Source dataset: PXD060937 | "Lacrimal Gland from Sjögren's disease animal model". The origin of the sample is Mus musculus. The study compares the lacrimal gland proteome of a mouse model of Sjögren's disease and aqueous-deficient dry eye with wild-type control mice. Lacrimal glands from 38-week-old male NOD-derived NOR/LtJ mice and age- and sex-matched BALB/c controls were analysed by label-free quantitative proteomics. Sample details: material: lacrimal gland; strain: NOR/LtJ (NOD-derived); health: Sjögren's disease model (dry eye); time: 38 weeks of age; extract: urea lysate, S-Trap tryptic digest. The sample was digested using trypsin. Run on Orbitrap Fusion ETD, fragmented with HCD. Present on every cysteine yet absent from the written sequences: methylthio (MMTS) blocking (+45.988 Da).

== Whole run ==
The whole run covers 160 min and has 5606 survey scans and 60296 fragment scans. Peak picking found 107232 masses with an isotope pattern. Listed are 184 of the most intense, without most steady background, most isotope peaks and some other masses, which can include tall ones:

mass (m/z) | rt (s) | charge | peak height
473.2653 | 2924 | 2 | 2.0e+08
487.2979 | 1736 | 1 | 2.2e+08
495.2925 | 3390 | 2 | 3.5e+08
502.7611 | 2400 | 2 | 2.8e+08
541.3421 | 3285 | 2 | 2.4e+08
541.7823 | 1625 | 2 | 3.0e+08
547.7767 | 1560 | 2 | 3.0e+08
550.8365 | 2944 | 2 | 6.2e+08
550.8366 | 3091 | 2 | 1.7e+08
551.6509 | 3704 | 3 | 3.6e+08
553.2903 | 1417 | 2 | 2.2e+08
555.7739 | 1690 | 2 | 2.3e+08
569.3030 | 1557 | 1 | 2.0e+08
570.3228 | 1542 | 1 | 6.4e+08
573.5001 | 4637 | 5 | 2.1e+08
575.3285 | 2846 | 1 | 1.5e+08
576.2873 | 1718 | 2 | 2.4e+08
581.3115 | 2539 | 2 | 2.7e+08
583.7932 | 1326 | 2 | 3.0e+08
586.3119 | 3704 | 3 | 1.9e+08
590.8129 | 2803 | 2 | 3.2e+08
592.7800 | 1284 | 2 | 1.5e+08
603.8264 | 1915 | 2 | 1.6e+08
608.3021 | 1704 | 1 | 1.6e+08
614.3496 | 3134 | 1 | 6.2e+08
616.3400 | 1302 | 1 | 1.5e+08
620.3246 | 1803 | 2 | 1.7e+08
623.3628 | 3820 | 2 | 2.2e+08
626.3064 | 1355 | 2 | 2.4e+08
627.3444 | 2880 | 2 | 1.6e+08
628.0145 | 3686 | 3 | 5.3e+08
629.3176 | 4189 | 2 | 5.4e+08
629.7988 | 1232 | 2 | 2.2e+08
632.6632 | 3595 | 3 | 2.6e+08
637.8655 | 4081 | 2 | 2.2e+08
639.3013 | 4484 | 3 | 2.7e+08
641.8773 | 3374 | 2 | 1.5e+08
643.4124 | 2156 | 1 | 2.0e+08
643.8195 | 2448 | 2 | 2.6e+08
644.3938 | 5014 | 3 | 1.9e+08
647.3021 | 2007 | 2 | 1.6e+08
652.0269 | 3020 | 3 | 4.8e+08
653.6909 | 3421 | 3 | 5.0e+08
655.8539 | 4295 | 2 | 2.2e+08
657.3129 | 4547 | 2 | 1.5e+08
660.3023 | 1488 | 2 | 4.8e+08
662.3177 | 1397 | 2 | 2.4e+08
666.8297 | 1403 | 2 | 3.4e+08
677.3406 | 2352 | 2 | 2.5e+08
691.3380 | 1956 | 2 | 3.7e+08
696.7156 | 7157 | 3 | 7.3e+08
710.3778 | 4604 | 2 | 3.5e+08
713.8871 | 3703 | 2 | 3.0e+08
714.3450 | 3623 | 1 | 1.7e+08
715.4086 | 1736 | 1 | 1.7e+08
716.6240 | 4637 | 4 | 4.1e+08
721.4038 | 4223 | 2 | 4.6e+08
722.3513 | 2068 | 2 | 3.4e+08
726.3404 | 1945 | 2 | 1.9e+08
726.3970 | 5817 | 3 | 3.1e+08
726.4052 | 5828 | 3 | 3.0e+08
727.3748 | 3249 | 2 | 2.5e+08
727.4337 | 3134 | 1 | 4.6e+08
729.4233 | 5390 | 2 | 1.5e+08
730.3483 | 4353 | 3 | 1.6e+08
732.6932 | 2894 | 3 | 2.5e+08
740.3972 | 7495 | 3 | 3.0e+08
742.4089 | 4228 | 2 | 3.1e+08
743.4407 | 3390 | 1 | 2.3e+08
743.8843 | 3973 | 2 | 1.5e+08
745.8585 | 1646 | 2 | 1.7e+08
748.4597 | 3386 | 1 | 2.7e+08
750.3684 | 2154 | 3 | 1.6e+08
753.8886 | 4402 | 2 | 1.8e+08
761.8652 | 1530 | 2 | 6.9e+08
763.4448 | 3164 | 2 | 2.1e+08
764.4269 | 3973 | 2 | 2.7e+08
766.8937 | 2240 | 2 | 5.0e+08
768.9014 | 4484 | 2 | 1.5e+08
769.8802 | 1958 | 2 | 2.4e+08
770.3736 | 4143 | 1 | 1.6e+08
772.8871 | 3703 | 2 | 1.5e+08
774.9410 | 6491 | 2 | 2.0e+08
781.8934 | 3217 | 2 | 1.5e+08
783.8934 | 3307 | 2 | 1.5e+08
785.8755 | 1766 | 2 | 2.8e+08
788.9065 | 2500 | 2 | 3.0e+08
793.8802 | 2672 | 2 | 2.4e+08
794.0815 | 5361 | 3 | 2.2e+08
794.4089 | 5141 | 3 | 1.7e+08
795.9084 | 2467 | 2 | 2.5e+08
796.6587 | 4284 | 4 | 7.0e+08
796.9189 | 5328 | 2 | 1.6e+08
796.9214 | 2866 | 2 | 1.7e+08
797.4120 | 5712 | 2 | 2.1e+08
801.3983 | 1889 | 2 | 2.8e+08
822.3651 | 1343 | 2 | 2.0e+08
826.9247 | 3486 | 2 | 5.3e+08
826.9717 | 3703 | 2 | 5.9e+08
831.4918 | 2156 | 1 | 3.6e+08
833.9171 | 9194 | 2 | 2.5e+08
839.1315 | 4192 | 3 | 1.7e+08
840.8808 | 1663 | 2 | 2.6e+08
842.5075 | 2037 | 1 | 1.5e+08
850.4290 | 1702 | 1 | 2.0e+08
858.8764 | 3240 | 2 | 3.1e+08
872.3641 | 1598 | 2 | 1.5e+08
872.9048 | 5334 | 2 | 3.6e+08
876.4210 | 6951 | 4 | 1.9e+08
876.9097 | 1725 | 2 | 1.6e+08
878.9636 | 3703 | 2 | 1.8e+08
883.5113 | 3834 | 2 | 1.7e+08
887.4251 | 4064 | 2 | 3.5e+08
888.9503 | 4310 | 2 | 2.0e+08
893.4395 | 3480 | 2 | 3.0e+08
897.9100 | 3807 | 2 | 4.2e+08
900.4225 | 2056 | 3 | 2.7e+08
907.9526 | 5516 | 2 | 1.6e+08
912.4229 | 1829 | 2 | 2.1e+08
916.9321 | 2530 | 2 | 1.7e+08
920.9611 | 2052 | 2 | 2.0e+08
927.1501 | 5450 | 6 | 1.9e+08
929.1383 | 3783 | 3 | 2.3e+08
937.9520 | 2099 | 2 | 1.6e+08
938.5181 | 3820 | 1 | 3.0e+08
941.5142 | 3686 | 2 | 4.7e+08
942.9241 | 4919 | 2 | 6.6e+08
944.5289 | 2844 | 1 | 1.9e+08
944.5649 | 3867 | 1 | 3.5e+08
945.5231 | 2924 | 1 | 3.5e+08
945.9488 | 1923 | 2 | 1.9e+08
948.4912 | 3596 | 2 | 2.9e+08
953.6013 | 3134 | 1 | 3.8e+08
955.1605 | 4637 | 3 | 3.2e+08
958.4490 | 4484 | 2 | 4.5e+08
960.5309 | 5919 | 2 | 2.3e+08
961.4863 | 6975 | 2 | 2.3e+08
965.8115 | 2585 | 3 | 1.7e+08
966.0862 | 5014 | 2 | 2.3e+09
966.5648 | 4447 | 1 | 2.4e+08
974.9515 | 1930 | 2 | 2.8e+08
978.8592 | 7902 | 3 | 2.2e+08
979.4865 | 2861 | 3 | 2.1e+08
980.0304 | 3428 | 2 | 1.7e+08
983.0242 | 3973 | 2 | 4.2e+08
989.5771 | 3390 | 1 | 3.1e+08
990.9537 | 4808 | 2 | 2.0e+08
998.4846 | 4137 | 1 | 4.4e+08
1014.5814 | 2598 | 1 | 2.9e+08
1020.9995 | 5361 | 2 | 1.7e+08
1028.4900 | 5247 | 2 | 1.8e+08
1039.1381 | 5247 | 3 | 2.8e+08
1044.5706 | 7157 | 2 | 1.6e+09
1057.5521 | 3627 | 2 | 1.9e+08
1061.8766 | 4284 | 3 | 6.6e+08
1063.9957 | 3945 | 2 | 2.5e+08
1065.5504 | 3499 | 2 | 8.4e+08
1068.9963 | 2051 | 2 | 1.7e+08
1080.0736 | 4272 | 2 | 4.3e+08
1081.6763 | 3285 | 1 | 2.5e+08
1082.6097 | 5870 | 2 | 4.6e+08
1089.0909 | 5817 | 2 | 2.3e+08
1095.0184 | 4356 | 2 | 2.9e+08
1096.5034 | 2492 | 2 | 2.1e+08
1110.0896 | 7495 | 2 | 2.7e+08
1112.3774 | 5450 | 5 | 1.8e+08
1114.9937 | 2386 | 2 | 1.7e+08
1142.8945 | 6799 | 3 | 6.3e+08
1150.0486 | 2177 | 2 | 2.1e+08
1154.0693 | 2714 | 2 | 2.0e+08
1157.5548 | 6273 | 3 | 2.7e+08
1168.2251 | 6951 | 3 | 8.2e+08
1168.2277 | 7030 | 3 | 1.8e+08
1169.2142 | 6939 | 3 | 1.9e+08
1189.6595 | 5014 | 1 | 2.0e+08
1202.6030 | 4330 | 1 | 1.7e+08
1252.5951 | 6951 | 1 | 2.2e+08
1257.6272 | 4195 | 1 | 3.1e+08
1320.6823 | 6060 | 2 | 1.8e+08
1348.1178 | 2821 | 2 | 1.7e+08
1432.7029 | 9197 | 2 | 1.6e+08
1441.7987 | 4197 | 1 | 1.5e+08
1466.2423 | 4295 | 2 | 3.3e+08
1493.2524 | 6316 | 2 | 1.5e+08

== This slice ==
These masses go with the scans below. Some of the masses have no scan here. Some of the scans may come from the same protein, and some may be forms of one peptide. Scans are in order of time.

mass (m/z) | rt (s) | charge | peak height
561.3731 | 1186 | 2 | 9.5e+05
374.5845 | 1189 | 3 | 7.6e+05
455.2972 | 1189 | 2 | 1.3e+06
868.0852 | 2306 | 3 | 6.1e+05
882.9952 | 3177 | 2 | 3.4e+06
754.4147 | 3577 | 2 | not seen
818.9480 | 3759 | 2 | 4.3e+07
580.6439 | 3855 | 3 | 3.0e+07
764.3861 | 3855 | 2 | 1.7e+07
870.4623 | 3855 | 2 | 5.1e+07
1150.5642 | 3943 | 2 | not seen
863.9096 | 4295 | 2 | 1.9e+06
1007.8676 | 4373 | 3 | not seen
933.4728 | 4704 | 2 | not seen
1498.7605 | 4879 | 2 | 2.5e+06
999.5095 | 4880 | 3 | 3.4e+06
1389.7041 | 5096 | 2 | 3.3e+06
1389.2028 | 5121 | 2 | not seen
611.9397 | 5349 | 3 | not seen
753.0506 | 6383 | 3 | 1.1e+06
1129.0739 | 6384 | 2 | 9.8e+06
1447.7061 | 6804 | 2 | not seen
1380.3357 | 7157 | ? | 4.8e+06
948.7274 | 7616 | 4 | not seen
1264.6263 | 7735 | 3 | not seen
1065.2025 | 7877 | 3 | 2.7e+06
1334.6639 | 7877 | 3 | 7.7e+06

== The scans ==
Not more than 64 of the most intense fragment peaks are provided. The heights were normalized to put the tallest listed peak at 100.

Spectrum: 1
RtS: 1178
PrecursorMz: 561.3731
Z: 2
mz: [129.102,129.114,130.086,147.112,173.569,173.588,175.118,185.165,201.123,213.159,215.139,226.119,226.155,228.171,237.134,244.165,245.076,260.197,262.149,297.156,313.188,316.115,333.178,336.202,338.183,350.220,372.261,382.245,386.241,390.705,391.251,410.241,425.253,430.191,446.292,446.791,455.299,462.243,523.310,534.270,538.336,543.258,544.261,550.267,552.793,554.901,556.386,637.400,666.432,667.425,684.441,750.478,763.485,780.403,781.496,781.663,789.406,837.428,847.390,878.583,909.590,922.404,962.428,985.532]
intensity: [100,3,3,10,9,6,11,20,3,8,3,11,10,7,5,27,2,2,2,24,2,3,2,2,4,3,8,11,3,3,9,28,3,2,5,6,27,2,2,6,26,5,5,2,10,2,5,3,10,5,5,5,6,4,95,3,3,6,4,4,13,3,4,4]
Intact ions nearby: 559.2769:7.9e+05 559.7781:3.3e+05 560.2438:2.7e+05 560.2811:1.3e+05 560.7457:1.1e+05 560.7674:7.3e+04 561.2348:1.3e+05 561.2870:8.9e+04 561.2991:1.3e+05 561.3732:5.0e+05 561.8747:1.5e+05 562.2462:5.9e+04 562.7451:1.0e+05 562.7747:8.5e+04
Identified fragments:
m/z 129.10: y1-H2O+
m/z 781.50: y7+
m/z 410.24: int(PQAI)
m/z 455.30: y8++
m/z 244.17: y2+
m/z 538.34: int(PQAIK)
m/z 297.16: int(PQA)
m/z 185.17: a2+
m/z 909.59: y8+
m/z 226.12: int(PQ)
m/z 147.11: y1+
m/z 226.16: y2-H2O+
m/z 391.25: y7++
m/z 372.26: y3+
m/z 213.16: b2+
m/z 228.17: int(VK)
m/z 446.79: y8-NH3++
m/z 556.39: y5+
m/z 667.43: y6-NH3+
m/z 684.44: y6+
m/z 750.48: b7+
m/z 878.58: b8+
m/z 130.09: y1-NH3+
m/z 425.25: int(KPQA)
m/z 637.40: b6+
m/z 313.19: int(QAI)
Peptide call: LVKPQAIKPK 0.99

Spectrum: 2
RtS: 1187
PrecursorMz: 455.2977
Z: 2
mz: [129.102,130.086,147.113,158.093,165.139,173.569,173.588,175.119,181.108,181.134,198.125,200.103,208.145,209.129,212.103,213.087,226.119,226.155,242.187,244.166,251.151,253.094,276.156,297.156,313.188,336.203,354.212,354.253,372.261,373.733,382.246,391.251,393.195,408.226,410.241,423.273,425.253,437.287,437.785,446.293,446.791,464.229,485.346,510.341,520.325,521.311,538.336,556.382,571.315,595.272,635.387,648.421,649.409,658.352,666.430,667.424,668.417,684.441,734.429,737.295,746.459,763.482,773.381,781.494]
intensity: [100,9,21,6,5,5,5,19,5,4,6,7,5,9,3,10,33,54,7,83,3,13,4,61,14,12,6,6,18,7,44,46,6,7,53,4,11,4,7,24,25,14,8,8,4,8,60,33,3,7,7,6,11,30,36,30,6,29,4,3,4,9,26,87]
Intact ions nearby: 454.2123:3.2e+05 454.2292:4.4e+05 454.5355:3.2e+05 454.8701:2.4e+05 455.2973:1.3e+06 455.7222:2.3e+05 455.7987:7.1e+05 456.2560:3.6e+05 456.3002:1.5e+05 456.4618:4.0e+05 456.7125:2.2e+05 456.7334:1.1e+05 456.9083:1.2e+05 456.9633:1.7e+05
Relative to scan 1, this peptide measures about 212.15 Da lighter. Shared peaks include scan 1's y1+, y2+, y3+, y5+, y6+, y7+ and y7++. Shifted by that mass: scan 1's b6+ to 425.25 (b4+ here), b7+ to 538.34 (b5+ here), b8+ to 666.43 (b6+ here).
Identified fragments:
m/z 129.10: y1-H2O+
m/z 781.49: y7+
m/z 244.17: y2+
m/z 297.16: int(PQA)
m/z 538.34: b5+
m/z 226.16: b2+
m/z 410.24: int(PQAI)
m/z 391.25: y7++
m/z 382.25: b7++
m/z 666.43: b6+
m/z 556.38: y5+
m/z 226.12: int(PQ)
m/z 684.44: y6+
m/z 446.79: precursor-H2O++ isotope
m/z 446.29: precursor-H2O++
m/z 147.11: y1+
m/z 372.26: y3+
m/z 313.19: int(QAI)
m/z 336.20: b3-H2O+
m/z 649.41: b6-NH3+
m/z 425.25: b4+
m/z 209.13: b2-NH3+
m/z 763.48: b7+
m/z 130.09: y1-NH3+
m/z 510.34: a5+
m/z 521.31: b5-NH3+
m/z 485.35: y4+
m/z 635.39: int(PQAIKP)
m/z 408.23: b4-NH3+
m/z 373.73: b7-NH3++
m/z 242.19: int(IK)
m/z 200.10: int(QA)
m/z 648.42: b6-H2O+
m/z 198.13: int(PQ-CO)
m/z 354.25: y3-H2O+
m/z 354.21: b3+
m/z 208.15: b2-H2O+
m/z 520.33: b5-H2O+
m/z 746.46: b7-NH3+
Peptide call: KPQAIKPK 0.99

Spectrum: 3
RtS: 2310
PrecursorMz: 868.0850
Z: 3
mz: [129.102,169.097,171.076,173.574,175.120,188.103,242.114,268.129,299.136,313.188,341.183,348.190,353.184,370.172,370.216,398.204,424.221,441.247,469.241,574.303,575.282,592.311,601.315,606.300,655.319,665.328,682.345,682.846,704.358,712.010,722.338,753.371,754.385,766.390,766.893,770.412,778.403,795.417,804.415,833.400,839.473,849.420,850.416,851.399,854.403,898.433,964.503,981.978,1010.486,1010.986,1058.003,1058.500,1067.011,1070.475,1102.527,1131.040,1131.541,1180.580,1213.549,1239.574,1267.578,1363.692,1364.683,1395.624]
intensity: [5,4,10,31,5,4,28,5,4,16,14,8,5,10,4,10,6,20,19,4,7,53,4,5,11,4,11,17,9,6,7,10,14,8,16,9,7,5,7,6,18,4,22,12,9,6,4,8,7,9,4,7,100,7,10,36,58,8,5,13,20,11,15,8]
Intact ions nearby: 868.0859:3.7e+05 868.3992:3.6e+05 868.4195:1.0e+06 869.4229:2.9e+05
Identified fragments: no ion series assigned
Peptide call: unknown

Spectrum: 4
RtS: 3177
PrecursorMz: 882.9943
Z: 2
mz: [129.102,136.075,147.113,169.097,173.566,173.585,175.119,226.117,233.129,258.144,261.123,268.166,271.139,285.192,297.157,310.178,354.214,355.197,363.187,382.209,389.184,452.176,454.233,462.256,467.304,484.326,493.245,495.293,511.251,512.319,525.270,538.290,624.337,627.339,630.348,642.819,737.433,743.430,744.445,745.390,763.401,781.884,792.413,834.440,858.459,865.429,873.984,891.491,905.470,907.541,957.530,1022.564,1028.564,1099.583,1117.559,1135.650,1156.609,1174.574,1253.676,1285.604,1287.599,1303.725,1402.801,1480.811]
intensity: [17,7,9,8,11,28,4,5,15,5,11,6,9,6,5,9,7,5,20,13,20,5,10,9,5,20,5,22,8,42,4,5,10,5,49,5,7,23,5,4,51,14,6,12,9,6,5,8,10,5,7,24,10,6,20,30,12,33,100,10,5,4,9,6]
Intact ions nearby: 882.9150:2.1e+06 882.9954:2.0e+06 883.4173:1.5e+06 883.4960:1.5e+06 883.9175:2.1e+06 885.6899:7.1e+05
Identified fragments:
m/z 1253.68: y13+
m/z 630.35: y6+
m/z 512.32: b5+
m/z 1135.65: b12+
m/z 1022.56: b11+
m/z 743.43: y7+
m/z 495.29: b5-NH3+
m/z 363.19: y3+
m/z 484.33: a5+
m/z 129.10: y1-H2O+
m/z 382.21: b4-NH3+
m/z 1156.61: y12+
m/z 1028.56: y10+
m/z 858.46: y8+
m/z 271.14: int(GVN)
m/z 147.11: y1+
m/z 462.26: y4+
m/z 1402.80: b15+
m/z 169.10: b2-NH3+
m/z 511.25: int(PGAAVD)
m/z 957.53: y9+
m/z 737.43: b8+
m/z 285.19: b3+
m/z 1480.81: y15+
m/z 268.17: b3-NH3+
m/z 226.12: int(PGA)
m/z 627.34: y13++
m/z 297.16: int(PGAA)
m/z 355.20: int(PAVS)
m/z 907.54: b10+
m/z 873.98: precursor-H2O++
m/z 258.14: y2-H2O+
m/z 1303.73: b14+
Peptide call: KGVNLPGAAVDLPAVSEK 0.99
Further peaks fit a co-eluting peptide: MAPYQGPDAAPGALDYK, charge 2, m/z 882.92; its peaks: y2+ 310.18, y4+ 538.29, y7+ 763.40, y8+ 834.44, y9+ 905.47, y11+ 1117.56, y12+ 1174.57

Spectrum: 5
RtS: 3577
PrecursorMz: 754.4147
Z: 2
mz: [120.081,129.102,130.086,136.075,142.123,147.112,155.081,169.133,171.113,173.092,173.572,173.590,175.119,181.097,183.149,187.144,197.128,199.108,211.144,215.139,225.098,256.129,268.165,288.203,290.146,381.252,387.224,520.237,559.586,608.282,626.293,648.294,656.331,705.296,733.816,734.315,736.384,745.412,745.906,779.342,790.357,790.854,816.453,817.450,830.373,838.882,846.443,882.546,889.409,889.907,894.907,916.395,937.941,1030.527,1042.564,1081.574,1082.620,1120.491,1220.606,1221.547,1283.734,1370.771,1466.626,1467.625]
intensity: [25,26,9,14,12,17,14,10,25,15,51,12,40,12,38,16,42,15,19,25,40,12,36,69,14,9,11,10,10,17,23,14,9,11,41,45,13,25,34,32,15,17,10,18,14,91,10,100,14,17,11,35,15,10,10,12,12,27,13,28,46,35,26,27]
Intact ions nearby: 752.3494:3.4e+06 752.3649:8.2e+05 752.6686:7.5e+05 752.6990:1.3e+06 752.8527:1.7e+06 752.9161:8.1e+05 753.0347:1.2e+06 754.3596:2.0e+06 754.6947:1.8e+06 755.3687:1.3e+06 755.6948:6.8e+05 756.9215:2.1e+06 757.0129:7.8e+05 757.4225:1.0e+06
Identified fragments:
m/z 882.55: y8+
m/z 288.20: y2+
m/z 1283.73: y12+
m/z 175.12: y1+
m/z 225.10: b2+
m/z 268.17: int(LPG)
m/z 1370.77: y13+
m/z 745.91: precursor-NH3++
m/z 745.41: precursor-H2O++
m/z 626.29: b6+
m/z 608.28: b6-H2O+
m/z 381.25: int(LPGL)
Peptide call: HSSNSLPGLIVDLR 0.90

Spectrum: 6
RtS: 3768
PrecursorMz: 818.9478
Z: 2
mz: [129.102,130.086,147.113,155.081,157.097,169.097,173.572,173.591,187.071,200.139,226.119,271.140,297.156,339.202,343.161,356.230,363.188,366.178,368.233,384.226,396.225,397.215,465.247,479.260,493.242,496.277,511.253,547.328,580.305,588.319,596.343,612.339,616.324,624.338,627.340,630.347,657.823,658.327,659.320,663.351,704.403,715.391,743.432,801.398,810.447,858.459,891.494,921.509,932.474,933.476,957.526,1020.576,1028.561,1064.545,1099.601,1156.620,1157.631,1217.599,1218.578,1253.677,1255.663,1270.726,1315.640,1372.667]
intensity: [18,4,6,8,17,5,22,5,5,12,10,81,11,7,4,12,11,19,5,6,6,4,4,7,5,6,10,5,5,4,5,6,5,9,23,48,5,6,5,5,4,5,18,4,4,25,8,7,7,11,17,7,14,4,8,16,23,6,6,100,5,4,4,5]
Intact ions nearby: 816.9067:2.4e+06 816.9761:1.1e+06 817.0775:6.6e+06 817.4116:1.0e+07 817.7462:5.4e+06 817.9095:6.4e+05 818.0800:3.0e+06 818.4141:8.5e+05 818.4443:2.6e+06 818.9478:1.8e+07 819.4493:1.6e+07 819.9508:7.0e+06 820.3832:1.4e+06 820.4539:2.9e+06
Against scan 4, the neutral mass is about 128.09 Da lighter. Recurring here: that scan's y6+, y7+, y8+, y9+, y10+, y12+, y13+ and y13++. Moved by the same mass: scan 4's b3+ to 157.10 (b2+ here), b5+ to 384.23 (b4+ here).
Identified fragments:
m/z 1253.68: y13+
m/z 271.14: b3+
m/z 630.35: y6+
m/z 858.46: y8+
m/z 627.34: y13++
m/z 1157.63: b13-H2O+
m/z 743.43: y7+
m/z 129.10: a2+
m/z 157.10: b2+
m/z 957.53: y9+
m/z 1156.62: y12+
m/z 1028.56: y10+
m/z 356.23: a4+
m/z 363.19: y3+
m/z 297.16: int(PGAA)
m/z 511.25: int(PGAAVD)
m/z 226.12: int(PGA)
m/z 1099.60: y11+
m/z 155.08: int(PG)
m/z 339.20: int(LPGA)
m/z 396.23: int(PGAAV)
m/z 384.23: b4+
m/z 147.11: y1+
m/z 612.34: y6-H2O+
m/z 169.10: int(PA)
m/z 663.35: b8-NH3+
m/z 810.45: precursor-NH3++
m/z 130.09: y1-NH3+
Peptide call: GVNLPGAAVDLPAVSEK 0.99

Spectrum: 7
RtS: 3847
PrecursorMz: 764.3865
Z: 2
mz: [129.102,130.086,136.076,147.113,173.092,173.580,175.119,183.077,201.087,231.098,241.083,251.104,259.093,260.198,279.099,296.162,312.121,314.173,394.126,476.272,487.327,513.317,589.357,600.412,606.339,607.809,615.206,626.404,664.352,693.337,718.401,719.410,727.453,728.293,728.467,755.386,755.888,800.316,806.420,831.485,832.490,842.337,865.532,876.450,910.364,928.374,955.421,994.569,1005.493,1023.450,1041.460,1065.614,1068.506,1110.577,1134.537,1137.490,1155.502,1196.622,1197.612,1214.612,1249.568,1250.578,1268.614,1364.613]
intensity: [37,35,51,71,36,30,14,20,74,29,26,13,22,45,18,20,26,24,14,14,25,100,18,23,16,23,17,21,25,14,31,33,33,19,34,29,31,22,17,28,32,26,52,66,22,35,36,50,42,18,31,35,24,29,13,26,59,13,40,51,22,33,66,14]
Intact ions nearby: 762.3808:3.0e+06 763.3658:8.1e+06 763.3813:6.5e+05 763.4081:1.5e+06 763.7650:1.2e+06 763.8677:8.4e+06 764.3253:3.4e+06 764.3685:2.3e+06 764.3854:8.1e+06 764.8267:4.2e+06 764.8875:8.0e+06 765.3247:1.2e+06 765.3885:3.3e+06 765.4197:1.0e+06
Identified fragments:
m/z 201.09: b2+
m/z 147.11: y1+
m/z 1155.50: b10+
m/z 865.53: y7+
m/z 1214.61: y10+
m/z 994.57: y8+
m/z 260.20: y2+
m/z 129.10: y1-H2O+
m/z 173.09: a2+
m/z 928.37: b8+
m/z 130.09: y1-NH3+
m/z 1065.61: y9+
m/z 728.47: y6+
m/z 1250.58: b11-H2O+
m/z 755.89: precursor-H2O++ isotope
m/z 1041.46: b9+
m/z 755.39: precursor-H2O++
m/z 1137.49: b10-H2O+
m/z 487.33: y4+
m/z 664.35: y11++
m/z 314.17: b3+
m/z 607.81: y10++
m/z 600.41: y5+
m/z 910.36: b8-H2O+
m/z 800.32: b7+
m/z 296.16: b3-H2O+
m/z 183.08: b2-H2O+
m/z 1023.45: b9-H2O+
Peptide call: EALCAEHQINLIK 0.99

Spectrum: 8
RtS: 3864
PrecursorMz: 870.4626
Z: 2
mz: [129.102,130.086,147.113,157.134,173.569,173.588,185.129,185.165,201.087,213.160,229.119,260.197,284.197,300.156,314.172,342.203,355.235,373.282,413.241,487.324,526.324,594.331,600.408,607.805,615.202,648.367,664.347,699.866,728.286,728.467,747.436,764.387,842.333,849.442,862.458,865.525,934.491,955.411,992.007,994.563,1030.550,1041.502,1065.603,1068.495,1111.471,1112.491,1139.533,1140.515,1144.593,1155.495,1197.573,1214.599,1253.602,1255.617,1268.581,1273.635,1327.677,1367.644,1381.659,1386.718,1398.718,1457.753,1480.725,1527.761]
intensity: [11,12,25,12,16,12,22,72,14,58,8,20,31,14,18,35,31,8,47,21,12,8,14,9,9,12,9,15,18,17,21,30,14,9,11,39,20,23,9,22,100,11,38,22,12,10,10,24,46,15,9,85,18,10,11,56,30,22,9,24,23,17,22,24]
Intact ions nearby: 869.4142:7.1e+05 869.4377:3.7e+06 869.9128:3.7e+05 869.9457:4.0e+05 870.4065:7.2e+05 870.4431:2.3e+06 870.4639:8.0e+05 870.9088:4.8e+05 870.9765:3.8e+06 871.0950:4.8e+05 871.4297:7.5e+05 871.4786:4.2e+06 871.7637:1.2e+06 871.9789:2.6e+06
Relative to scan 7, the neutral mass is about 212.15 Da heavier. The two peak together, so the shorter may have broken off the longer in the ion source. Recurring here: scan 7's y5+, y6+, y7+, y8+, y9+, y10+, y10++ and y11++. Moved by the same mass: scan 7's b2+ to 413.24 (b4+ here), b3+ to 526.32 (b5+ here), b8+ to 1140.52 (b10+ here), b9+ to 1253.60 (b11+ here), b10+ to 1367.64 (b12+ here).
Identified fragments:
m/z 1214.60: y10+
m/z 185.17: a2+
m/z 213.16: b2+
m/z 413.24: b4+
m/z 865.53: y7+
m/z 1065.60: y9+
m/z 342.20: b3+
m/z 764.39: y13++
m/z 1327.68: y11+
m/z 147.11: y1+
m/z 1527.76: y13+
m/z 1140.52: b10+
m/z 1398.72: y12+
m/z 994.56: y8+
m/z 1367.64: b12+
m/z 1480.73: b13+
m/z 487.32: y4+
m/z 260.20: y2+
m/z 314.17: int(EAL)
m/z 1253.60: b11+
m/z 728.47: y6+
m/z 699.87: y12++
m/z 600.41: y5+
m/z 201.09: int(EA)
m/z 300.16: int(VEA)
m/z 130.09: y1-NH3+
m/z 526.32: b5+
m/z 129.10: y1-H2O+
m/z 664.35: y11++
m/z 1197.57: y10-NH3+
m/z 607.81: y10++
m/z 229.12: int(VE)
m/z 373.28: y3+
Peptide call: LVEALCAEHQINLIK 0.99
Further peaks fit a co-eluting peptide: AIVAIENPADVSVISSR, charge 2, m/z 870.98; its peaks: b2+ 185.13, b3+ 284.20, b4+ 355.24, y6+ 648.37, y7+ 747.44, y8+ 862.46, y10+ 1030.55, y11+ 1144.59, y12+ 1273.64, y13+ 1386.72, y14+ 1457.75

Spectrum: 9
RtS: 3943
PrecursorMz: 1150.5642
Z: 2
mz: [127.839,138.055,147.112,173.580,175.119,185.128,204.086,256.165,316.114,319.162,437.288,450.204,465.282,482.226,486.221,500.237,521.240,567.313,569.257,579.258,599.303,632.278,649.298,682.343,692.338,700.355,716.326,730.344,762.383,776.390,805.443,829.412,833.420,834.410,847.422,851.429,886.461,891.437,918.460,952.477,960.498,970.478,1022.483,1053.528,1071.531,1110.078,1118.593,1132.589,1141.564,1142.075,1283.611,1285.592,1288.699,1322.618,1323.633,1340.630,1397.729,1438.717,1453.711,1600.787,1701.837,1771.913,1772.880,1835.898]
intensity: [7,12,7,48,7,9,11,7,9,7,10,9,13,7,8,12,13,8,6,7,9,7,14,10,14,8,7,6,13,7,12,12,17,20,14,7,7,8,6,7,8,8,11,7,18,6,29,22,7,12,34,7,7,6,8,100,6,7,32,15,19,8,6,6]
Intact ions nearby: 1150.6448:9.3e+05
Identified fragments:
m/z 1340.63: y13+
m/z 1283.61: y12+
m/z 1453.71: y14+
m/z 1701.84: y16+
m/z 1071.53: y10+
m/z 833.42: y8+
m/z 1600.79: y15+
m/z 847.42: b8+
m/z 649.30: y6+
m/z 762.38: y7+
m/z 521.24: y5+
m/z 829.41: b8-H2O+
m/z 500.24: b5+
m/z 1142.08: precursor-H2O++ isotope
m/z 682.34: b7-H2O+
m/z 316.11: int(AED)
m/z 450.20: y4+
m/z 599.30: b6+
m/z 185.13: b2+
m/z 1323.63: y13-H2O+ isotope
m/z 970.48: y9+
m/z 960.50: b9+
m/z 700.36: b7+
m/z 147.11: y1+
m/z 1141.56: precursor-H2O++
m/z 319.16: y3+
m/z 256.17: b3+
m/z 851.43: y16++
m/z 482.23: b5-H2O+
m/z 952.48: y9-H2O+
m/z 632.28: y6-NH3+
m/z 1053.53: y10-H2O+
m/z 1322.62: y13-H2O+
Peptide call: LAAEDVTFIGPDTHAIQAMGDK 0.99

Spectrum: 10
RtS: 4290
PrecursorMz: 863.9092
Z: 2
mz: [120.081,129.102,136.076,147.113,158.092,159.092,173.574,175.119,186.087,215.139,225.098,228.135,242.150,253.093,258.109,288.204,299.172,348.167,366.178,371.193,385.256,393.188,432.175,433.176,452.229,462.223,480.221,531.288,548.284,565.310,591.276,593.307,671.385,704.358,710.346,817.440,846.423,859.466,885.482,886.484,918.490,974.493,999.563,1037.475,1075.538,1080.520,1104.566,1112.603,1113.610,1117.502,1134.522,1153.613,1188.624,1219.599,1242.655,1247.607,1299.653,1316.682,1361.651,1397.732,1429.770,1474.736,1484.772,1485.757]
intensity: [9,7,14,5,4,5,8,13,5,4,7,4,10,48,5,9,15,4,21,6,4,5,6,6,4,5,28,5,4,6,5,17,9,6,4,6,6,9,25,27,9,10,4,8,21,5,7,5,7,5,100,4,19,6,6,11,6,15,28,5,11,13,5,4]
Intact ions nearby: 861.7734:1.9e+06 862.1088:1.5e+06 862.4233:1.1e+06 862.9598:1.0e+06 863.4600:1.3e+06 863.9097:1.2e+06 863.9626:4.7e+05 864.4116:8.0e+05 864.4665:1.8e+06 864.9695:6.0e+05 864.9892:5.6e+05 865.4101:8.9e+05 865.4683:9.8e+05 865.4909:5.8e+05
Identified fragments:
m/z 1134.52: y10+
m/z 253.09: b2+
m/z 1361.65: y12+
m/z 480.22: b4+
m/z 366.18: b3+
m/z 593.31: b5+
m/z 1474.74: y13+
m/z 175.12: y1+
m/z 1247.61: y11+
m/z 288.20: y2+
m/z 120.08: imm F
m/z 1037.48: y9+
m/z 225.10: a2+
m/z 565.31: a5+
m/z 1117.50: y10-NH3+
m/z 228.14: int(IN)
m/z 385.26: y3+
m/z 158.09: y1-NH3+
m/z 452.23: a4+
m/z 348.17: b3-H2O+
Peptide call: DHINLPGFCGQNPLR 0.99
Further peaks fit a co-eluting peptide: NALLQLTDSQIADVAR, charge 2, m/z 864.47; its peaks: b2+ 186.09, b3+ 299.17, y5+ 531.29, y8+ 859.47, y9+ 974.49, y10+ 1075.54, y11+ 1188.62, y12+ 1316.68, y13+ 1429.77

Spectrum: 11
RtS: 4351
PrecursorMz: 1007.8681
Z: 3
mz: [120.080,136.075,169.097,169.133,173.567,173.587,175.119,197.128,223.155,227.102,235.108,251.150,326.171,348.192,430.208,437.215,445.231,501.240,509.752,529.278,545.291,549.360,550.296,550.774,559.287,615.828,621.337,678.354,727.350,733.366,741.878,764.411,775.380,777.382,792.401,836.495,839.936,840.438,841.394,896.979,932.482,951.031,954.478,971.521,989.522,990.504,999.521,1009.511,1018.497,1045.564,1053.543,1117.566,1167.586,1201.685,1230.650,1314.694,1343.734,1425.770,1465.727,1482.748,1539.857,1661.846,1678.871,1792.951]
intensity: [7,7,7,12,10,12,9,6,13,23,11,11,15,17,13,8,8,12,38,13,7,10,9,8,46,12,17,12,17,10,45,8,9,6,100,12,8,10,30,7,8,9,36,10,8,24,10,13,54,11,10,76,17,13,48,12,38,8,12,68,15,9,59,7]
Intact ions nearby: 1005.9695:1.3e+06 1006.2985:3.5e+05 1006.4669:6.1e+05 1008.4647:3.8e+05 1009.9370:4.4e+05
Identified fragments:
m/z 792.40: b8+
m/z 1117.57: b11+
m/z 1482.75: y15+
m/z 1678.87: y17+
m/z 1018.50: b10+
m/z 1230.65: b12+
m/z 559.29: b11++
m/z 741.88: y15++
m/z 1343.73: b13+
m/z 509.75: b10++
m/z 954.48: y10+
m/z 841.39: y9+
m/z 990.50: a10+
m/z 227.10: int(PE)
m/z 1167.59: y12+
m/z 727.35: y8+
m/z 621.34: b6+
m/z 1539.86: b15+
m/z 326.17: int(PEV)
m/z 223.16: a2+
m/z 529.28: int(PAFNV)
m/z 430.21: int(PAFN)
m/z 678.35: b7+
m/z 501.24: b10-NH3++
m/z 169.13: int(PV-CO)
m/z 1465.73: y15-NH3+
m/z 615.83: b12++
m/z 251.15: b2+
m/z 1053.54: y11+
m/z 733.37: y15-NH3++
m/z 840.44: y17++ isotope
m/z 1661.85: y17-NH3+
m/z 550.30: b5+
m/z 775.38: b8-NH3+
m/z 437.22: b4+
m/z 550.77: b11-NH3++
m/z 445.23: b9++
m/z 839.94: y17++
m/z 764.41: a8+
m/z 169.10: int(PA)
m/z 120.08: imm F
m/z 197.13: int(PV)
Peptide call: HIADLAGNPEVILPVPAFNVINGGSHAGNK 0.99

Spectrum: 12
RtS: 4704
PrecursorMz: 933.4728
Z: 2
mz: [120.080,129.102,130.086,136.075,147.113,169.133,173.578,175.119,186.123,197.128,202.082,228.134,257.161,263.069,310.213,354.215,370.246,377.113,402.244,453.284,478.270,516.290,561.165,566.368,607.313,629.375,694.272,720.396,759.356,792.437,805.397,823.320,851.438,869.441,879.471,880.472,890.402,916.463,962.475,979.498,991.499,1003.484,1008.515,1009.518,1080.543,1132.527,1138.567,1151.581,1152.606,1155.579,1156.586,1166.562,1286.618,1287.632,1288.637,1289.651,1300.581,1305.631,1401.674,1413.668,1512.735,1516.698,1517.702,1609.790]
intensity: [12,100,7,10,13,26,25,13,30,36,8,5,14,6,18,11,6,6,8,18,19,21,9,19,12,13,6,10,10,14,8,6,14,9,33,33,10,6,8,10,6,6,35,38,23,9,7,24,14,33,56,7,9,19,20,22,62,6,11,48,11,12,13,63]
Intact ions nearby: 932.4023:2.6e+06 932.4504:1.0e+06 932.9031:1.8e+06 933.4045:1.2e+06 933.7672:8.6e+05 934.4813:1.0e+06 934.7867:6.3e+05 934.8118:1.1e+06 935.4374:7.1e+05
Identified fragments:
m/z 129.10: y1-H2O+
m/z 1609.79: y14+
m/z 1300.58: y11+
m/z 1413.67: y12+
m/z 1151.58: y10+
m/z 1080.54: y9+
m/z 478.27: y4+
m/z 566.37: b6+
m/z 310.21: int(PVI)
m/z 453.28: b5+
m/z 851.44: y7+
m/z 257.16: b3+
m/z 147.11: y1+
m/z 607.31: y5+
m/z 354.22: b4+
m/z 1512.74: y13+
m/z 720.40: y6+
m/z 979.50: y8+
m/z 869.44: y15++
m/z 805.40: y14++
m/z 962.48: y8-NH3+
m/z 130.09: y1-NH3+
Peptide call: AGKPVICATQMLESMIK 0.99

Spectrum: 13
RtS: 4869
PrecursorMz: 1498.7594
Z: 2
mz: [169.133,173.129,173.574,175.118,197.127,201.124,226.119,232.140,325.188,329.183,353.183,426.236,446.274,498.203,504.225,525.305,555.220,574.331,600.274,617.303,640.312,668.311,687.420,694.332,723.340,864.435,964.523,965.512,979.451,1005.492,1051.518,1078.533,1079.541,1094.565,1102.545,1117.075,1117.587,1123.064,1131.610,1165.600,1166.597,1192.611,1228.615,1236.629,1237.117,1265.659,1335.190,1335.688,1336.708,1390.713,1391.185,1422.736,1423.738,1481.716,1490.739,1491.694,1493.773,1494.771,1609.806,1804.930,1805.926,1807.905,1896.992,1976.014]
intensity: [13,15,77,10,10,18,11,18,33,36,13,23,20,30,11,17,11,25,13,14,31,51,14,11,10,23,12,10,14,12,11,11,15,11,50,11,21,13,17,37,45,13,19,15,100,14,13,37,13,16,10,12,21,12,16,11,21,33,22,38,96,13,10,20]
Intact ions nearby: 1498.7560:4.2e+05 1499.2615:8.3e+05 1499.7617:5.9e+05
Identified fragments:
m/z 1166.60: y10+ isotope
m/z 1804.93: y17+
m/z 1165.60: y10+
m/z 329.18: b3+
m/z 325.19: int(VQP)
m/z 1494.77: y14+ isotope
m/z 498.20: int(PMGPD)
m/z 574.33: y5+
m/z 426.24: b4+
m/z 1493.77: y14+
m/z 1423.74: y13+ isotope
m/z 446.27: y4+
m/z 201.12: b2+
m/z 232.14: y2+
m/z 525.31: b5+
m/z 173.13: a2+
m/z 687.42: y6+
m/z 1192.61: b12+
m/z 964.52: y8+
m/z 1422.74: y13+
m/z 175.12: y1+
Peptide call: TVQPVPMGPDGLPVDASAVSNNYIQTLGR 0.99

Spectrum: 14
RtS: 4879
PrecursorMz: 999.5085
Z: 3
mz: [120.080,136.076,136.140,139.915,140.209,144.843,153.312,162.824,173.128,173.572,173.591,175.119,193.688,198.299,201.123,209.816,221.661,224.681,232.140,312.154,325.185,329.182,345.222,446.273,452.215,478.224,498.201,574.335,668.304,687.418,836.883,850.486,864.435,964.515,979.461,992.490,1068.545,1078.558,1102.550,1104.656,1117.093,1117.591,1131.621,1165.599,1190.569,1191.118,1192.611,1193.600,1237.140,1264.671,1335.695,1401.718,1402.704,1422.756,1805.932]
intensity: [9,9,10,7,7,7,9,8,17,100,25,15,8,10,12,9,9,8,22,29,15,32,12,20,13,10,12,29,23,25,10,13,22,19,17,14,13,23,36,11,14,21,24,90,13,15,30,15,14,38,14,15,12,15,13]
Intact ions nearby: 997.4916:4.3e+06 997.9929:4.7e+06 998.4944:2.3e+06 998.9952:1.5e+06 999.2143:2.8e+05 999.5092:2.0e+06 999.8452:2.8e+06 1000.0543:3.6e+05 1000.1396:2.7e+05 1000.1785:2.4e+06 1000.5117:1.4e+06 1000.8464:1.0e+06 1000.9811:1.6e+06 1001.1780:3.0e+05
Same neutral mass as scan 13, in a different charge state and at about the same time. Recurring here: scan 13's y1+, y2+, y4+, y5+, y6+, y8+, y10+ and y13+.
Identified fragments:
m/z 1165.60: y10+
m/z 1264.67: y11+
m/z 329.18: b3+
m/z 1192.61: b12+
m/z 574.34: y5+
m/z 312.15: b3-NH3+
m/z 687.42: y6+
m/z 1078.56: y9+
m/z 232.14: y2+
m/z 446.27: y4+
m/z 964.52: y8+
m/z 173.13: a2+
m/z 325.19: int(VQP)
m/z 1422.76: y13+
m/z 175.12: y1+
m/z 1335.70: y12+
m/z 850.49: y7+
m/z 498.20: int(PMGPD)
m/z 345.22: y3+
m/z 201.12: b2+
m/z 136.08: imm Y
Peptide call: TVQPVPMGPDGLPVDASAVSNNYIQTLGR 0.99

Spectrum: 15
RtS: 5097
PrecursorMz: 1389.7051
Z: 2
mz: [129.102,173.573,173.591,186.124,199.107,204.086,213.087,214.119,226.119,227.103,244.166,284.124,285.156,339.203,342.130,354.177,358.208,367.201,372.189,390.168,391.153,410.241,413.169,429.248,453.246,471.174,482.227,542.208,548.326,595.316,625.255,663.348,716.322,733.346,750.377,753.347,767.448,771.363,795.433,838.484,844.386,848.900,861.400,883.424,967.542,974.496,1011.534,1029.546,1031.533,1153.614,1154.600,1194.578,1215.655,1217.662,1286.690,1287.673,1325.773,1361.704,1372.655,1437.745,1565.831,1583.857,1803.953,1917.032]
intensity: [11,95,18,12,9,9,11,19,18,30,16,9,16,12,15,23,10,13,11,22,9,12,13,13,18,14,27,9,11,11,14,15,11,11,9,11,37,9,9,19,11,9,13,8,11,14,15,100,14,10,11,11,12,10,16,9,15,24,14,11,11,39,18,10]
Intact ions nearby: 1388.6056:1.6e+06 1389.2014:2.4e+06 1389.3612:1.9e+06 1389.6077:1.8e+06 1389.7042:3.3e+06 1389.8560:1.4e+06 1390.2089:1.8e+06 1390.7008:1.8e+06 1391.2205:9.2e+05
Identified fragments:
m/z 1029.55: y9+
m/z 1583.86: y15+
m/z 482.23: y4+
m/z 354.18: b4-H2O+
m/z 214.12: b2+
m/z 1803.95: y17+
m/z 453.25: b5-H2O+
m/z 285.16: b3+
m/z 1286.69: y12+
m/z 1011.53: y9-H2O+
m/z 974.50: b9+
m/z 367.20: y3+
m/z 861.40: b8+
m/z 186.12: a2+
m/z 1215.66: y11+
m/z 372.19: b4+
m/z 1194.58: b11+
m/z 1565.83: y15-H2O+
m/z 548.33: int(PHSII)
m/z 716.32: b7-NH3+
m/z 595.32: y5+
m/z 733.35: b7+
m/z 844.39: b8-NH3+
m/z 129.10: y1-H2O+
m/z 1917.03: y18+
m/z 795.43: y7+
m/z 391.15: int(CLQ)
Peptide call: NVASVCLQIGYPTVASVPHSIIN[Deamidated]GYK as its M+1 isotope 0.90

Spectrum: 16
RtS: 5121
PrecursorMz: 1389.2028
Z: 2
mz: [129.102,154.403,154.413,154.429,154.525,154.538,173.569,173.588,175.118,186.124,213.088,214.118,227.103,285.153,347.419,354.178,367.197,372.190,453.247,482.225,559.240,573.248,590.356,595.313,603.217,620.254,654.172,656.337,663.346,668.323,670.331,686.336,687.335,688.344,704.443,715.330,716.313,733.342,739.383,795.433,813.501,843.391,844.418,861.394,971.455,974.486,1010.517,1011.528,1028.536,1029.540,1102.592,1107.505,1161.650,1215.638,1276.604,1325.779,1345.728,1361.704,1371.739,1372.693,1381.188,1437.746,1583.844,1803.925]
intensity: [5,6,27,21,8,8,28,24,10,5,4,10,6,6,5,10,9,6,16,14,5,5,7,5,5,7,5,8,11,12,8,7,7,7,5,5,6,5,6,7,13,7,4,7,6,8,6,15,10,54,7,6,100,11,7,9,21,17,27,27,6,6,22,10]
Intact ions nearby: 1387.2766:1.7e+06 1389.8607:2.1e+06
Identified fragments:
m/z 1029.54: y9+
m/z 1583.84: y15+
m/z 453.25: b5-H2O+
m/z 1011.53: y9-H2O+
m/z 482.23: y4+
m/z 663.35: int(PHSIIN[Deamidated])
m/z 1215.64: y11+
m/z 1803.93: y17+
m/z 214.12: b2+
m/z 354.18: b4-H2O+
m/z 367.20: y3+
m/z 974.49: b9+
m/z 843.39: b8-H2O+
m/z 620.25: b6+
m/z 795.43: y7+
m/z 861.39: b8+
m/z 716.31: b7-NH3+
m/z 372.19: b4+
m/z 285.15: b3+
m/z 186.12: a2+
m/z 733.34: b7+
m/z 129.10: y1-H2O+
m/z 595.31: y5+
m/z 603.22: b6-NH3+
m/z 715.33: b7-H2O+
Peptide call: NVASVCLQIGYPTVASVPHSIIN[Deamidated]GYK 0.98

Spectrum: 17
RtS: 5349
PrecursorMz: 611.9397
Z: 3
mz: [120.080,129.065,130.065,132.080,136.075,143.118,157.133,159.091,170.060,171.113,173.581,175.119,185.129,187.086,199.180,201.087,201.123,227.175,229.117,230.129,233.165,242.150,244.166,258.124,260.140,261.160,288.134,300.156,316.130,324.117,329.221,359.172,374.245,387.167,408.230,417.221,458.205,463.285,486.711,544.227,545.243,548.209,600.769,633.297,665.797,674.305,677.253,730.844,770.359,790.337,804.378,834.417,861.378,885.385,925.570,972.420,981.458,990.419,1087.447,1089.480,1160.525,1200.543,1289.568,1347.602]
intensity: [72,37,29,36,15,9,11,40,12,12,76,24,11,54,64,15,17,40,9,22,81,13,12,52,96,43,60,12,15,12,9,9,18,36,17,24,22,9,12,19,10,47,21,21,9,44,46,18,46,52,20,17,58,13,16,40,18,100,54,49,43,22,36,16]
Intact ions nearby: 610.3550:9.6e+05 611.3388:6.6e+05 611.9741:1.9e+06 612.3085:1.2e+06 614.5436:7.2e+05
Identified fragments:
m/z 990.42: y8+
m/z 260.14: a2+
m/z 288.13: b2+
m/z 861.38: y7+
m/z 790.34: y6+
m/z 1089.48: y9+
m/z 548.21: y4+
m/z 677.25: y5+
m/z 674.31: b5+
m/z 1160.53: y10+
m/z 159.09: imm W
m/z 972.42: y8-H2O+
m/z 387.17: int(AWE)
m/z 1289.57: y11+
m/z 175.12: y1+
m/z 458.21: int(AWEA)
m/z 486.71: y8-H2O++
m/z 324.12: y2+
m/z 300.16: int(EAV)
m/z 359.17: b3+
Peptide call: TWAWEAVEALESHCR 0.99
Further peaks fit a co-eluting peptide: ILFIFIDSDHTDNQR, charge 3, m/z 611.97; its peaks: b2+ 227.18, b3+ 374.25, y3+ 417.22, y5+ 633.30, y6+ 770.36, y7+ 885.39, y9+ 1087.45, y11+ 1347.60

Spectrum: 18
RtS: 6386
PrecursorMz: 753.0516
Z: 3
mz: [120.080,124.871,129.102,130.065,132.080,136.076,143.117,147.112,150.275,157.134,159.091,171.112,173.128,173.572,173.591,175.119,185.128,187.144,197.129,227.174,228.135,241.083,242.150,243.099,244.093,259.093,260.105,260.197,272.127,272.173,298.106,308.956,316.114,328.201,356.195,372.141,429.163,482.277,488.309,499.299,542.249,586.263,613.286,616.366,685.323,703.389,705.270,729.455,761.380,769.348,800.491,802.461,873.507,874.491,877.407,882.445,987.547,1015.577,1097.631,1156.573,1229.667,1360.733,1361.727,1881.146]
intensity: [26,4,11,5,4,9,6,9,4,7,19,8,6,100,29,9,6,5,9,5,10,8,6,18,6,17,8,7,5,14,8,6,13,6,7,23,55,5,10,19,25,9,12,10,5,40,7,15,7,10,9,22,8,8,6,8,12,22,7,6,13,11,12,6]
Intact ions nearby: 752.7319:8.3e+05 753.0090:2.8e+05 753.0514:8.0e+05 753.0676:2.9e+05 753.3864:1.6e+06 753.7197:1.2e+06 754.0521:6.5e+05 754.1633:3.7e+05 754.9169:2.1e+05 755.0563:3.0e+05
Identified fragments:
m/z 429.16: b4+
m/z 542.25: b5+
m/z 372.14: b3+
m/z 1015.58: y9+
m/z 243.10: b2+
m/z 729.46: y6+
m/z 1229.67: y11+
m/z 316.11: int(EEG)
m/z 613.29: b6+
m/z 1361.73: y12+ isotope
m/z 1360.73: y12+
m/z 129.10: y1-H2O+
m/z 616.37: y5+
m/z 488.31: y4+
m/z 800.49: y7+
m/z 147.11: y1+
m/z 298.11: int(EEG-H2O)
m/z 260.20: y2+
m/z 1097.63: y10-NH3+
m/z 242.15: int(GIA)
Peptide call: [Acetyl]-AEEGIAAGGVMDVNTALQEVLK 0.99

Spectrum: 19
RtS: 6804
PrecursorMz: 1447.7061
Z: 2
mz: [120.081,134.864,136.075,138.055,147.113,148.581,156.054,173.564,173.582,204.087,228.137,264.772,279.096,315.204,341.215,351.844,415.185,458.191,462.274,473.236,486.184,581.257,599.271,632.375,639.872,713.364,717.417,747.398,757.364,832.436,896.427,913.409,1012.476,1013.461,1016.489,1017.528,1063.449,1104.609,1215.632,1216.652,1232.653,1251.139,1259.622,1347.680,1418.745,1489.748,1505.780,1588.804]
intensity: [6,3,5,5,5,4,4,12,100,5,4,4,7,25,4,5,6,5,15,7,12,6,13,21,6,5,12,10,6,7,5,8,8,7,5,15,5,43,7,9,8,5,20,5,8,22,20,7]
Identified fragments:
m/z 1104.61: y10+
m/z 315.20: y3+
m/z 632.38: y6+
m/z 1505.78: y13+
m/z 462.27: y4+
m/z 599.27: int(PSN[Deamidated]GEL)
m/z 486.18: int(PSN[Deamidated]GE)
m/z 747.40: y7+
m/z 1232.65: y11+
m/z 1418.75: y12+
m/z 473.24: int(PFLD)
m/z 1215.63: y11-NH3+
m/z 279.10: b2+
m/z 120.08: imm F
m/z 415.19: int(N[Deamidated]GEL)
m/z 136.08: imm Y
m/z 147.11: y1+
Peptide call: YDVPSN[Deamidated]GELWQVSWQPFLDGIFPAK 0.80; YDVPSNGELWQ[Deamidated]VSWQPFLDGIFPAK 0.05; anything else 0.15

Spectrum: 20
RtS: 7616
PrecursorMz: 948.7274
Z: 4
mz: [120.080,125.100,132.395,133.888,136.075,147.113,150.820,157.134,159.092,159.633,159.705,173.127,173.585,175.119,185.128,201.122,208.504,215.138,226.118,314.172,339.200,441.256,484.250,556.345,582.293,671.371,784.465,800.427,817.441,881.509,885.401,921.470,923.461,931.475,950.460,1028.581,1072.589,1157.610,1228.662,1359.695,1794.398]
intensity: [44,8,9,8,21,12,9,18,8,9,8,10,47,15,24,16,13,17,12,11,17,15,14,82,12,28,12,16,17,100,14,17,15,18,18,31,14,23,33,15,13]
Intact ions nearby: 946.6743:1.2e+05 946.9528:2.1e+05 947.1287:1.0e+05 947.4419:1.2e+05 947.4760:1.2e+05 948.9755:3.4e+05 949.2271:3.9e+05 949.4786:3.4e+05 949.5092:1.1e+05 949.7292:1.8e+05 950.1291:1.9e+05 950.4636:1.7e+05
Identified fragments:
m/z 881.51: y8+
m/z 556.35: y5+
m/z 120.08: imm F
m/z 1228.66: y11+
m/z 1028.58: y9+
m/z 671.37: y6+
m/z 185.13: b2+
m/z 1157.61: y10+
m/z 136.08: imm Y
m/z 157.13: a2+
m/z 817.44: b7+
m/z 339.20: int(PQL)
m/z 215.14: int(LT)
m/z 201.12: y2-NH3+
m/z 800.43: b7-NH3+
m/z 441.26: y8++
m/z 1359.70: y12+
m/z 1072.59: b10+
m/z 784.47: y7+
m/z 147.11: y1+
m/z 226.12: int(PQ)
m/z 314.17: b3+
Peptide call: ALELLNYLAALNDDGDLTELGSMMAEFPLDPQLAK 0.90

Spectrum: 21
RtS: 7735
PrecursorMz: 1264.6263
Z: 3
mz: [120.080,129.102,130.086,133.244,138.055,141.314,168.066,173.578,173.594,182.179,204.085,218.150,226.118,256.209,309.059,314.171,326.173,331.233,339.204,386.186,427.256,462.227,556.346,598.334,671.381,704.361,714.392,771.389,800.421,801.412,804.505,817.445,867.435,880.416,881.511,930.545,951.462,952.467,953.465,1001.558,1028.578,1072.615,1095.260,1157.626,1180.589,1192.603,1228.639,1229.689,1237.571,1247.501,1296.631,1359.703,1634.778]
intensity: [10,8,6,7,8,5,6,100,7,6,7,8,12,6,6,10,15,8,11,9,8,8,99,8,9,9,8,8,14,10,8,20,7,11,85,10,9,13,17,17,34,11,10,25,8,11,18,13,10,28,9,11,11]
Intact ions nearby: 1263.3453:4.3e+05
The same neutral mass as scan 20, at another charge, but 2 min later. Shared peaks include scan 20's b7+, y5+, y6+, y8+, y9+, y10+, y11+ and y12+.
Identified fragments:
m/z 556.35: y5+
m/z 881.51: y8+
m/z 1028.58: y9+
m/z 1157.63: y10+
m/z 817.45: b7+
m/z 1228.64: y11+
m/z 1001.56: b9+
m/z 326.17: int(PLD)
m/z 800.42: b7-NH3+
m/z 226.12: int(PQ)
m/z 339.20: int(PQL)
m/z 1359.70: y12+
m/z 1634.78: y15+
m/z 1072.62: b10+
m/z 314.17: b3+
m/z 120.08: imm F
m/z 930.55: b8+
m/z 671.38: y6+
m/z 218.15: y2+
m/z 331.23: y3+
m/z 427.26: b4+
m/z 129.10: y1-H2O+
m/z 130.09: y1-NH3+
Peptide call: ALELLNYLAALNDDGDLTELGSMMAEFPLDPQLAK 0.90

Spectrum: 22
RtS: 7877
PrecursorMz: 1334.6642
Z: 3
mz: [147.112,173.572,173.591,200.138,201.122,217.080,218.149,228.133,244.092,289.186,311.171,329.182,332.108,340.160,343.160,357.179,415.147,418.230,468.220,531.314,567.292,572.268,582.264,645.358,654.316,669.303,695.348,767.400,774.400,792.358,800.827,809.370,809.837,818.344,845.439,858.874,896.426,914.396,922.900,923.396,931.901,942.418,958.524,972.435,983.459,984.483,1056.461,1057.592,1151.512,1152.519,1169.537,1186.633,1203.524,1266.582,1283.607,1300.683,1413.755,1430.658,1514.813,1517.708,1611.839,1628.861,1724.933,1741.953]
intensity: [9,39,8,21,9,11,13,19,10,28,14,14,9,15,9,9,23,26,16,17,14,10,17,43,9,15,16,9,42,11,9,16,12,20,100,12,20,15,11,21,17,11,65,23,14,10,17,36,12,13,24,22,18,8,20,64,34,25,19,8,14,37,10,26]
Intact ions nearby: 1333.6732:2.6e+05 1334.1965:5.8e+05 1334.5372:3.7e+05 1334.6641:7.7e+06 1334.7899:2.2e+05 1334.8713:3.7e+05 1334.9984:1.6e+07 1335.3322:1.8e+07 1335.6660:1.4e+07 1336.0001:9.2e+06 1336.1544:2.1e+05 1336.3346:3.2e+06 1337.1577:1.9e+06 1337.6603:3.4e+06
Identified fragments:
m/z 845.44: y8+
m/z 958.52: y9+
m/z 1300.68: y12+
m/z 645.36: y6+
m/z 774.40: y7+
m/z 1628.86: y15+
m/z 1057.59: y10+
m/z 1413.76: y13+
m/z 289.19: y3+
m/z 1741.95: y16+
m/z 418.23: y4+
m/z 1430.66: b13+
m/z 1169.54: b11+
m/z 1186.63: y11+
m/z 200.14: a2+
m/z 896.43: b9+
m/z 1514.81: y14+
m/z 228.13: b2+
m/z 582.26: int(PGGQQN)
m/z 531.31: y5+
m/z 468.22: int(PGGQQ)
m/z 695.35: b7+
m/z 340.16: int(PGGQ)
m/z 983.46: b10+
m/z 1611.84: y15-NH3+
m/z 329.18: int(LNT)
m/z 311.17: int(LNT-H2O)
m/z 567.29: b6+
m/z 218.15: y2+
m/z 1152.52: b11-NH3+
m/z 1151.51: b11-H2O+
m/z 217.08: int(SE)
m/z 792.36: b8-NH3+
m/z 1724.93: y16-NH3+
m/z 244.09: int(NE)
m/z 343.16: int(NEV)
m/z 147.11: y1+
m/z 201.12: y2-NH3+
m/z 332.11: int(SED)
m/z 357.18: int(INE)
Peptide call: NLPGGQQNSSWNFSEDTVVSILNTINEVIAENLEAAK 0.99

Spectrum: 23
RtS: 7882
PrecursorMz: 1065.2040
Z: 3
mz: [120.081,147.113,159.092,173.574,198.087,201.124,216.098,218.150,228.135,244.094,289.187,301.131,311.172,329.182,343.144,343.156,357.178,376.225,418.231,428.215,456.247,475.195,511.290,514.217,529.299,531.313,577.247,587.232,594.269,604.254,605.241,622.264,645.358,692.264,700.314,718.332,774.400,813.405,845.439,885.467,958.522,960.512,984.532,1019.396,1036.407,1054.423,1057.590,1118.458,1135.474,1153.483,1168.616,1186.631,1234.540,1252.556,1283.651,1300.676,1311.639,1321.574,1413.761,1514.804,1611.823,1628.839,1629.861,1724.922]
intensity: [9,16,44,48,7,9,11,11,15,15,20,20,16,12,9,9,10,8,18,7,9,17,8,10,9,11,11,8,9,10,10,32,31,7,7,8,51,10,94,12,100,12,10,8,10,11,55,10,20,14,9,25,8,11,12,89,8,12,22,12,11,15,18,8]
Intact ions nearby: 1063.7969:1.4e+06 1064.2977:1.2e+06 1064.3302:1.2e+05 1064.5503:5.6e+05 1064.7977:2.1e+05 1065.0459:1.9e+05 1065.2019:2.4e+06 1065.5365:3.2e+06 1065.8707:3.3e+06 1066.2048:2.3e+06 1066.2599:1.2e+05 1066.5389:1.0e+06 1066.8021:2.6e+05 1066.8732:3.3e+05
Compared with scan 22, this peptide measures about 808.38 Da lighter. The two peak together, so the shorter may have broken off the longer in the ion source. The peaks in common include that scan's y8+, y9+, y10+, y11+, y12+, y13+, y14+ and y15+. Moved by the same mass: scan 22's b13+ to 622.26 (b5+ here).
Identified fragments:
m/z 958.52: y9+
m/z 845.44: y8+
m/z 1300.68: y12+
m/z 1057.59: y10+
m/z 774.40: y7+
m/z 159.09: imm W
m/z 622.26: b5+
m/z 645.36: y6+
m/z 1186.63: y11+
m/z 1413.76: y13+
m/z 289.19: y3+
m/z 301.13: int(WN)
m/z 1135.47: b10-H2O+
m/z 418.23: y4+
m/z 475.20: b4+
m/z 311.17: int(LNT-H2O)
m/z 147.11: y1+
m/z 1628.84: y15+
m/z 244.09: int(NE)
m/z 228.14: int(LN)
m/z 1153.48: b10+
m/z 1321.57: b12-H2O+
m/z 1283.65: y12-NH3+
m/z 1514.80: y14+
m/z 329.18: int(LNT)
m/z 1054.42: b9+
m/z 218.15: y2+
m/z 1611.82: y15-NH3+
m/z 1252.56: b11+
m/z 216.10: int(NT)
m/z 531.31: y5+
m/z 605.24: b5-NH3+
m/z 604.25: b5-H2O+
m/z 1036.41: b9-H2O+
m/z 357.18: int(INE)
m/z 456.25: int(INEV)
m/z 120.08: imm F
m/z 343.14: b3-H2O+
m/z 529.30: y10++
m/z 1168.62: y11-H2O+
m/z 594.27: a5+
m/z 201.12: y2-NH3+
m/z 1234.54: b11-H2O+
m/z 1724.92: y16-NH3+
m/z 428.22: int(IAEN)
m/z 198.09: int(NT-H2O)
m/z 692.26: b6-NH3+
Peptide call: SSWNFSEDTVVSILNTINEVIAENLEAAK 0.99

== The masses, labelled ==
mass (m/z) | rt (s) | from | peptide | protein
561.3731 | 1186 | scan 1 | LVKPQAIKPK | Rpl29
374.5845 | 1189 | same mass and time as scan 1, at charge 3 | LVKPQAIKPK | Rpl29
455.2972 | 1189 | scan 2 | KPQAIKPK | Rpl29
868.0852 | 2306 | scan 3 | unknown | -
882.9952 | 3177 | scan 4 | KGVNLPGAAVDLPAVSEK | Pkm
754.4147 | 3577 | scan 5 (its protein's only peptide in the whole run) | HSSNSLPGLIVDLR | Vps45 (rests on one peptide)
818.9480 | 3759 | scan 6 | GVNLPGAAVDLPAVSEK | Pkm
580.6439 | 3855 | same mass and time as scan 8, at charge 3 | LVEALCAEHQINLIK | Rps12
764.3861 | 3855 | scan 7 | EALCAEHQINLIK | Rps12
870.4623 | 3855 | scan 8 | LVEALCAEHQINLIK | Rps12
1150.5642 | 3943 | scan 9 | LAAEDVTFIGPDTHAIQAMGDK | Pcca
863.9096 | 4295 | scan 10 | DHINLPGFCGQNPLR | Pnp
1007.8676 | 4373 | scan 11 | HIADLAGNPEVILPVPAFNVINGGSHAGNK | Eno1
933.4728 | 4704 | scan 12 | AGKPVICATQMLESMIK | Pkm
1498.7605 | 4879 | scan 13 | TVQPVPMGPDGLPVDASAVSNNYIQTLGR | Ctnnd1
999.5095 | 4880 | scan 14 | TVQPVPMGPDGLPVDASAVSNNYIQTLGR | Ctnnd1
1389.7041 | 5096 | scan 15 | NVASVCLQIGYPTVASVPHSIIN[Deamidated]GYK as its M+1 isotope | Rplp0
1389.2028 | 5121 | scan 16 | NVASVCLQIGYPTVASVPHSIIN[Deamidated]GYK | Rplp0
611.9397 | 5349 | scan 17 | TWAWEAVEALESHCR | Man1a1
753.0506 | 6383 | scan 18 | [Acetyl]-AEEGIAAGGVMDVNTALQEVLK | Rps12
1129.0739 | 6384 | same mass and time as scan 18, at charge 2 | [Acetyl]-AEEGIAAGGVMDVNTALQEVLK | Rps12
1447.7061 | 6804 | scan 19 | YDVPSN[Deamidated]GELWQVSWQPFLDGIFPAK (uncertain) | Eif2a
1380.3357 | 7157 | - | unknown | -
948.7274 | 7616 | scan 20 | ALELLNYLAALNDDGDLTELGSMMAEFPLDPQLAK | Dhx15
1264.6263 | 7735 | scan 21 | ALELLNYLAALNDDGDLTELGSMMAEFPLDPQLAK | Dhx15
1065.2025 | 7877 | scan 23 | SSWNFSEDTVVSILNTINEVIAENLEAAK | Ctnnd1
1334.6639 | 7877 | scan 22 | NLPGGQQNSSWNFSEDTVVSILNTINEVIAENLEAAK | Ctnnd1

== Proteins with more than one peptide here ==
- Scans 1 and 2: 2 peptides of Large ribosomal subunit protein eL29 (Rpl29, P47915). These scans cover residues 75-84 of its 160 residues.
- Scans 4, 6 and 12: 3 peptides of Pyruvate kinase PKM (Pkm, P52480). These scans cover residues 207-224 and 320-336 of its 531 residues.
- Scans 7, 8 and 18: 3 peptides of Small ribosomal subunit protein eS12 (Rps12, P63323). These scans cover residues 2-23 and 64-78 of its 132 residues.
- Scans 13, 14, 22 and 23: 3 peptides of Catenin delta-1 (Ctnnd1, P30999). These scans cover residues 152-180 and 758-794 of its 938 residues.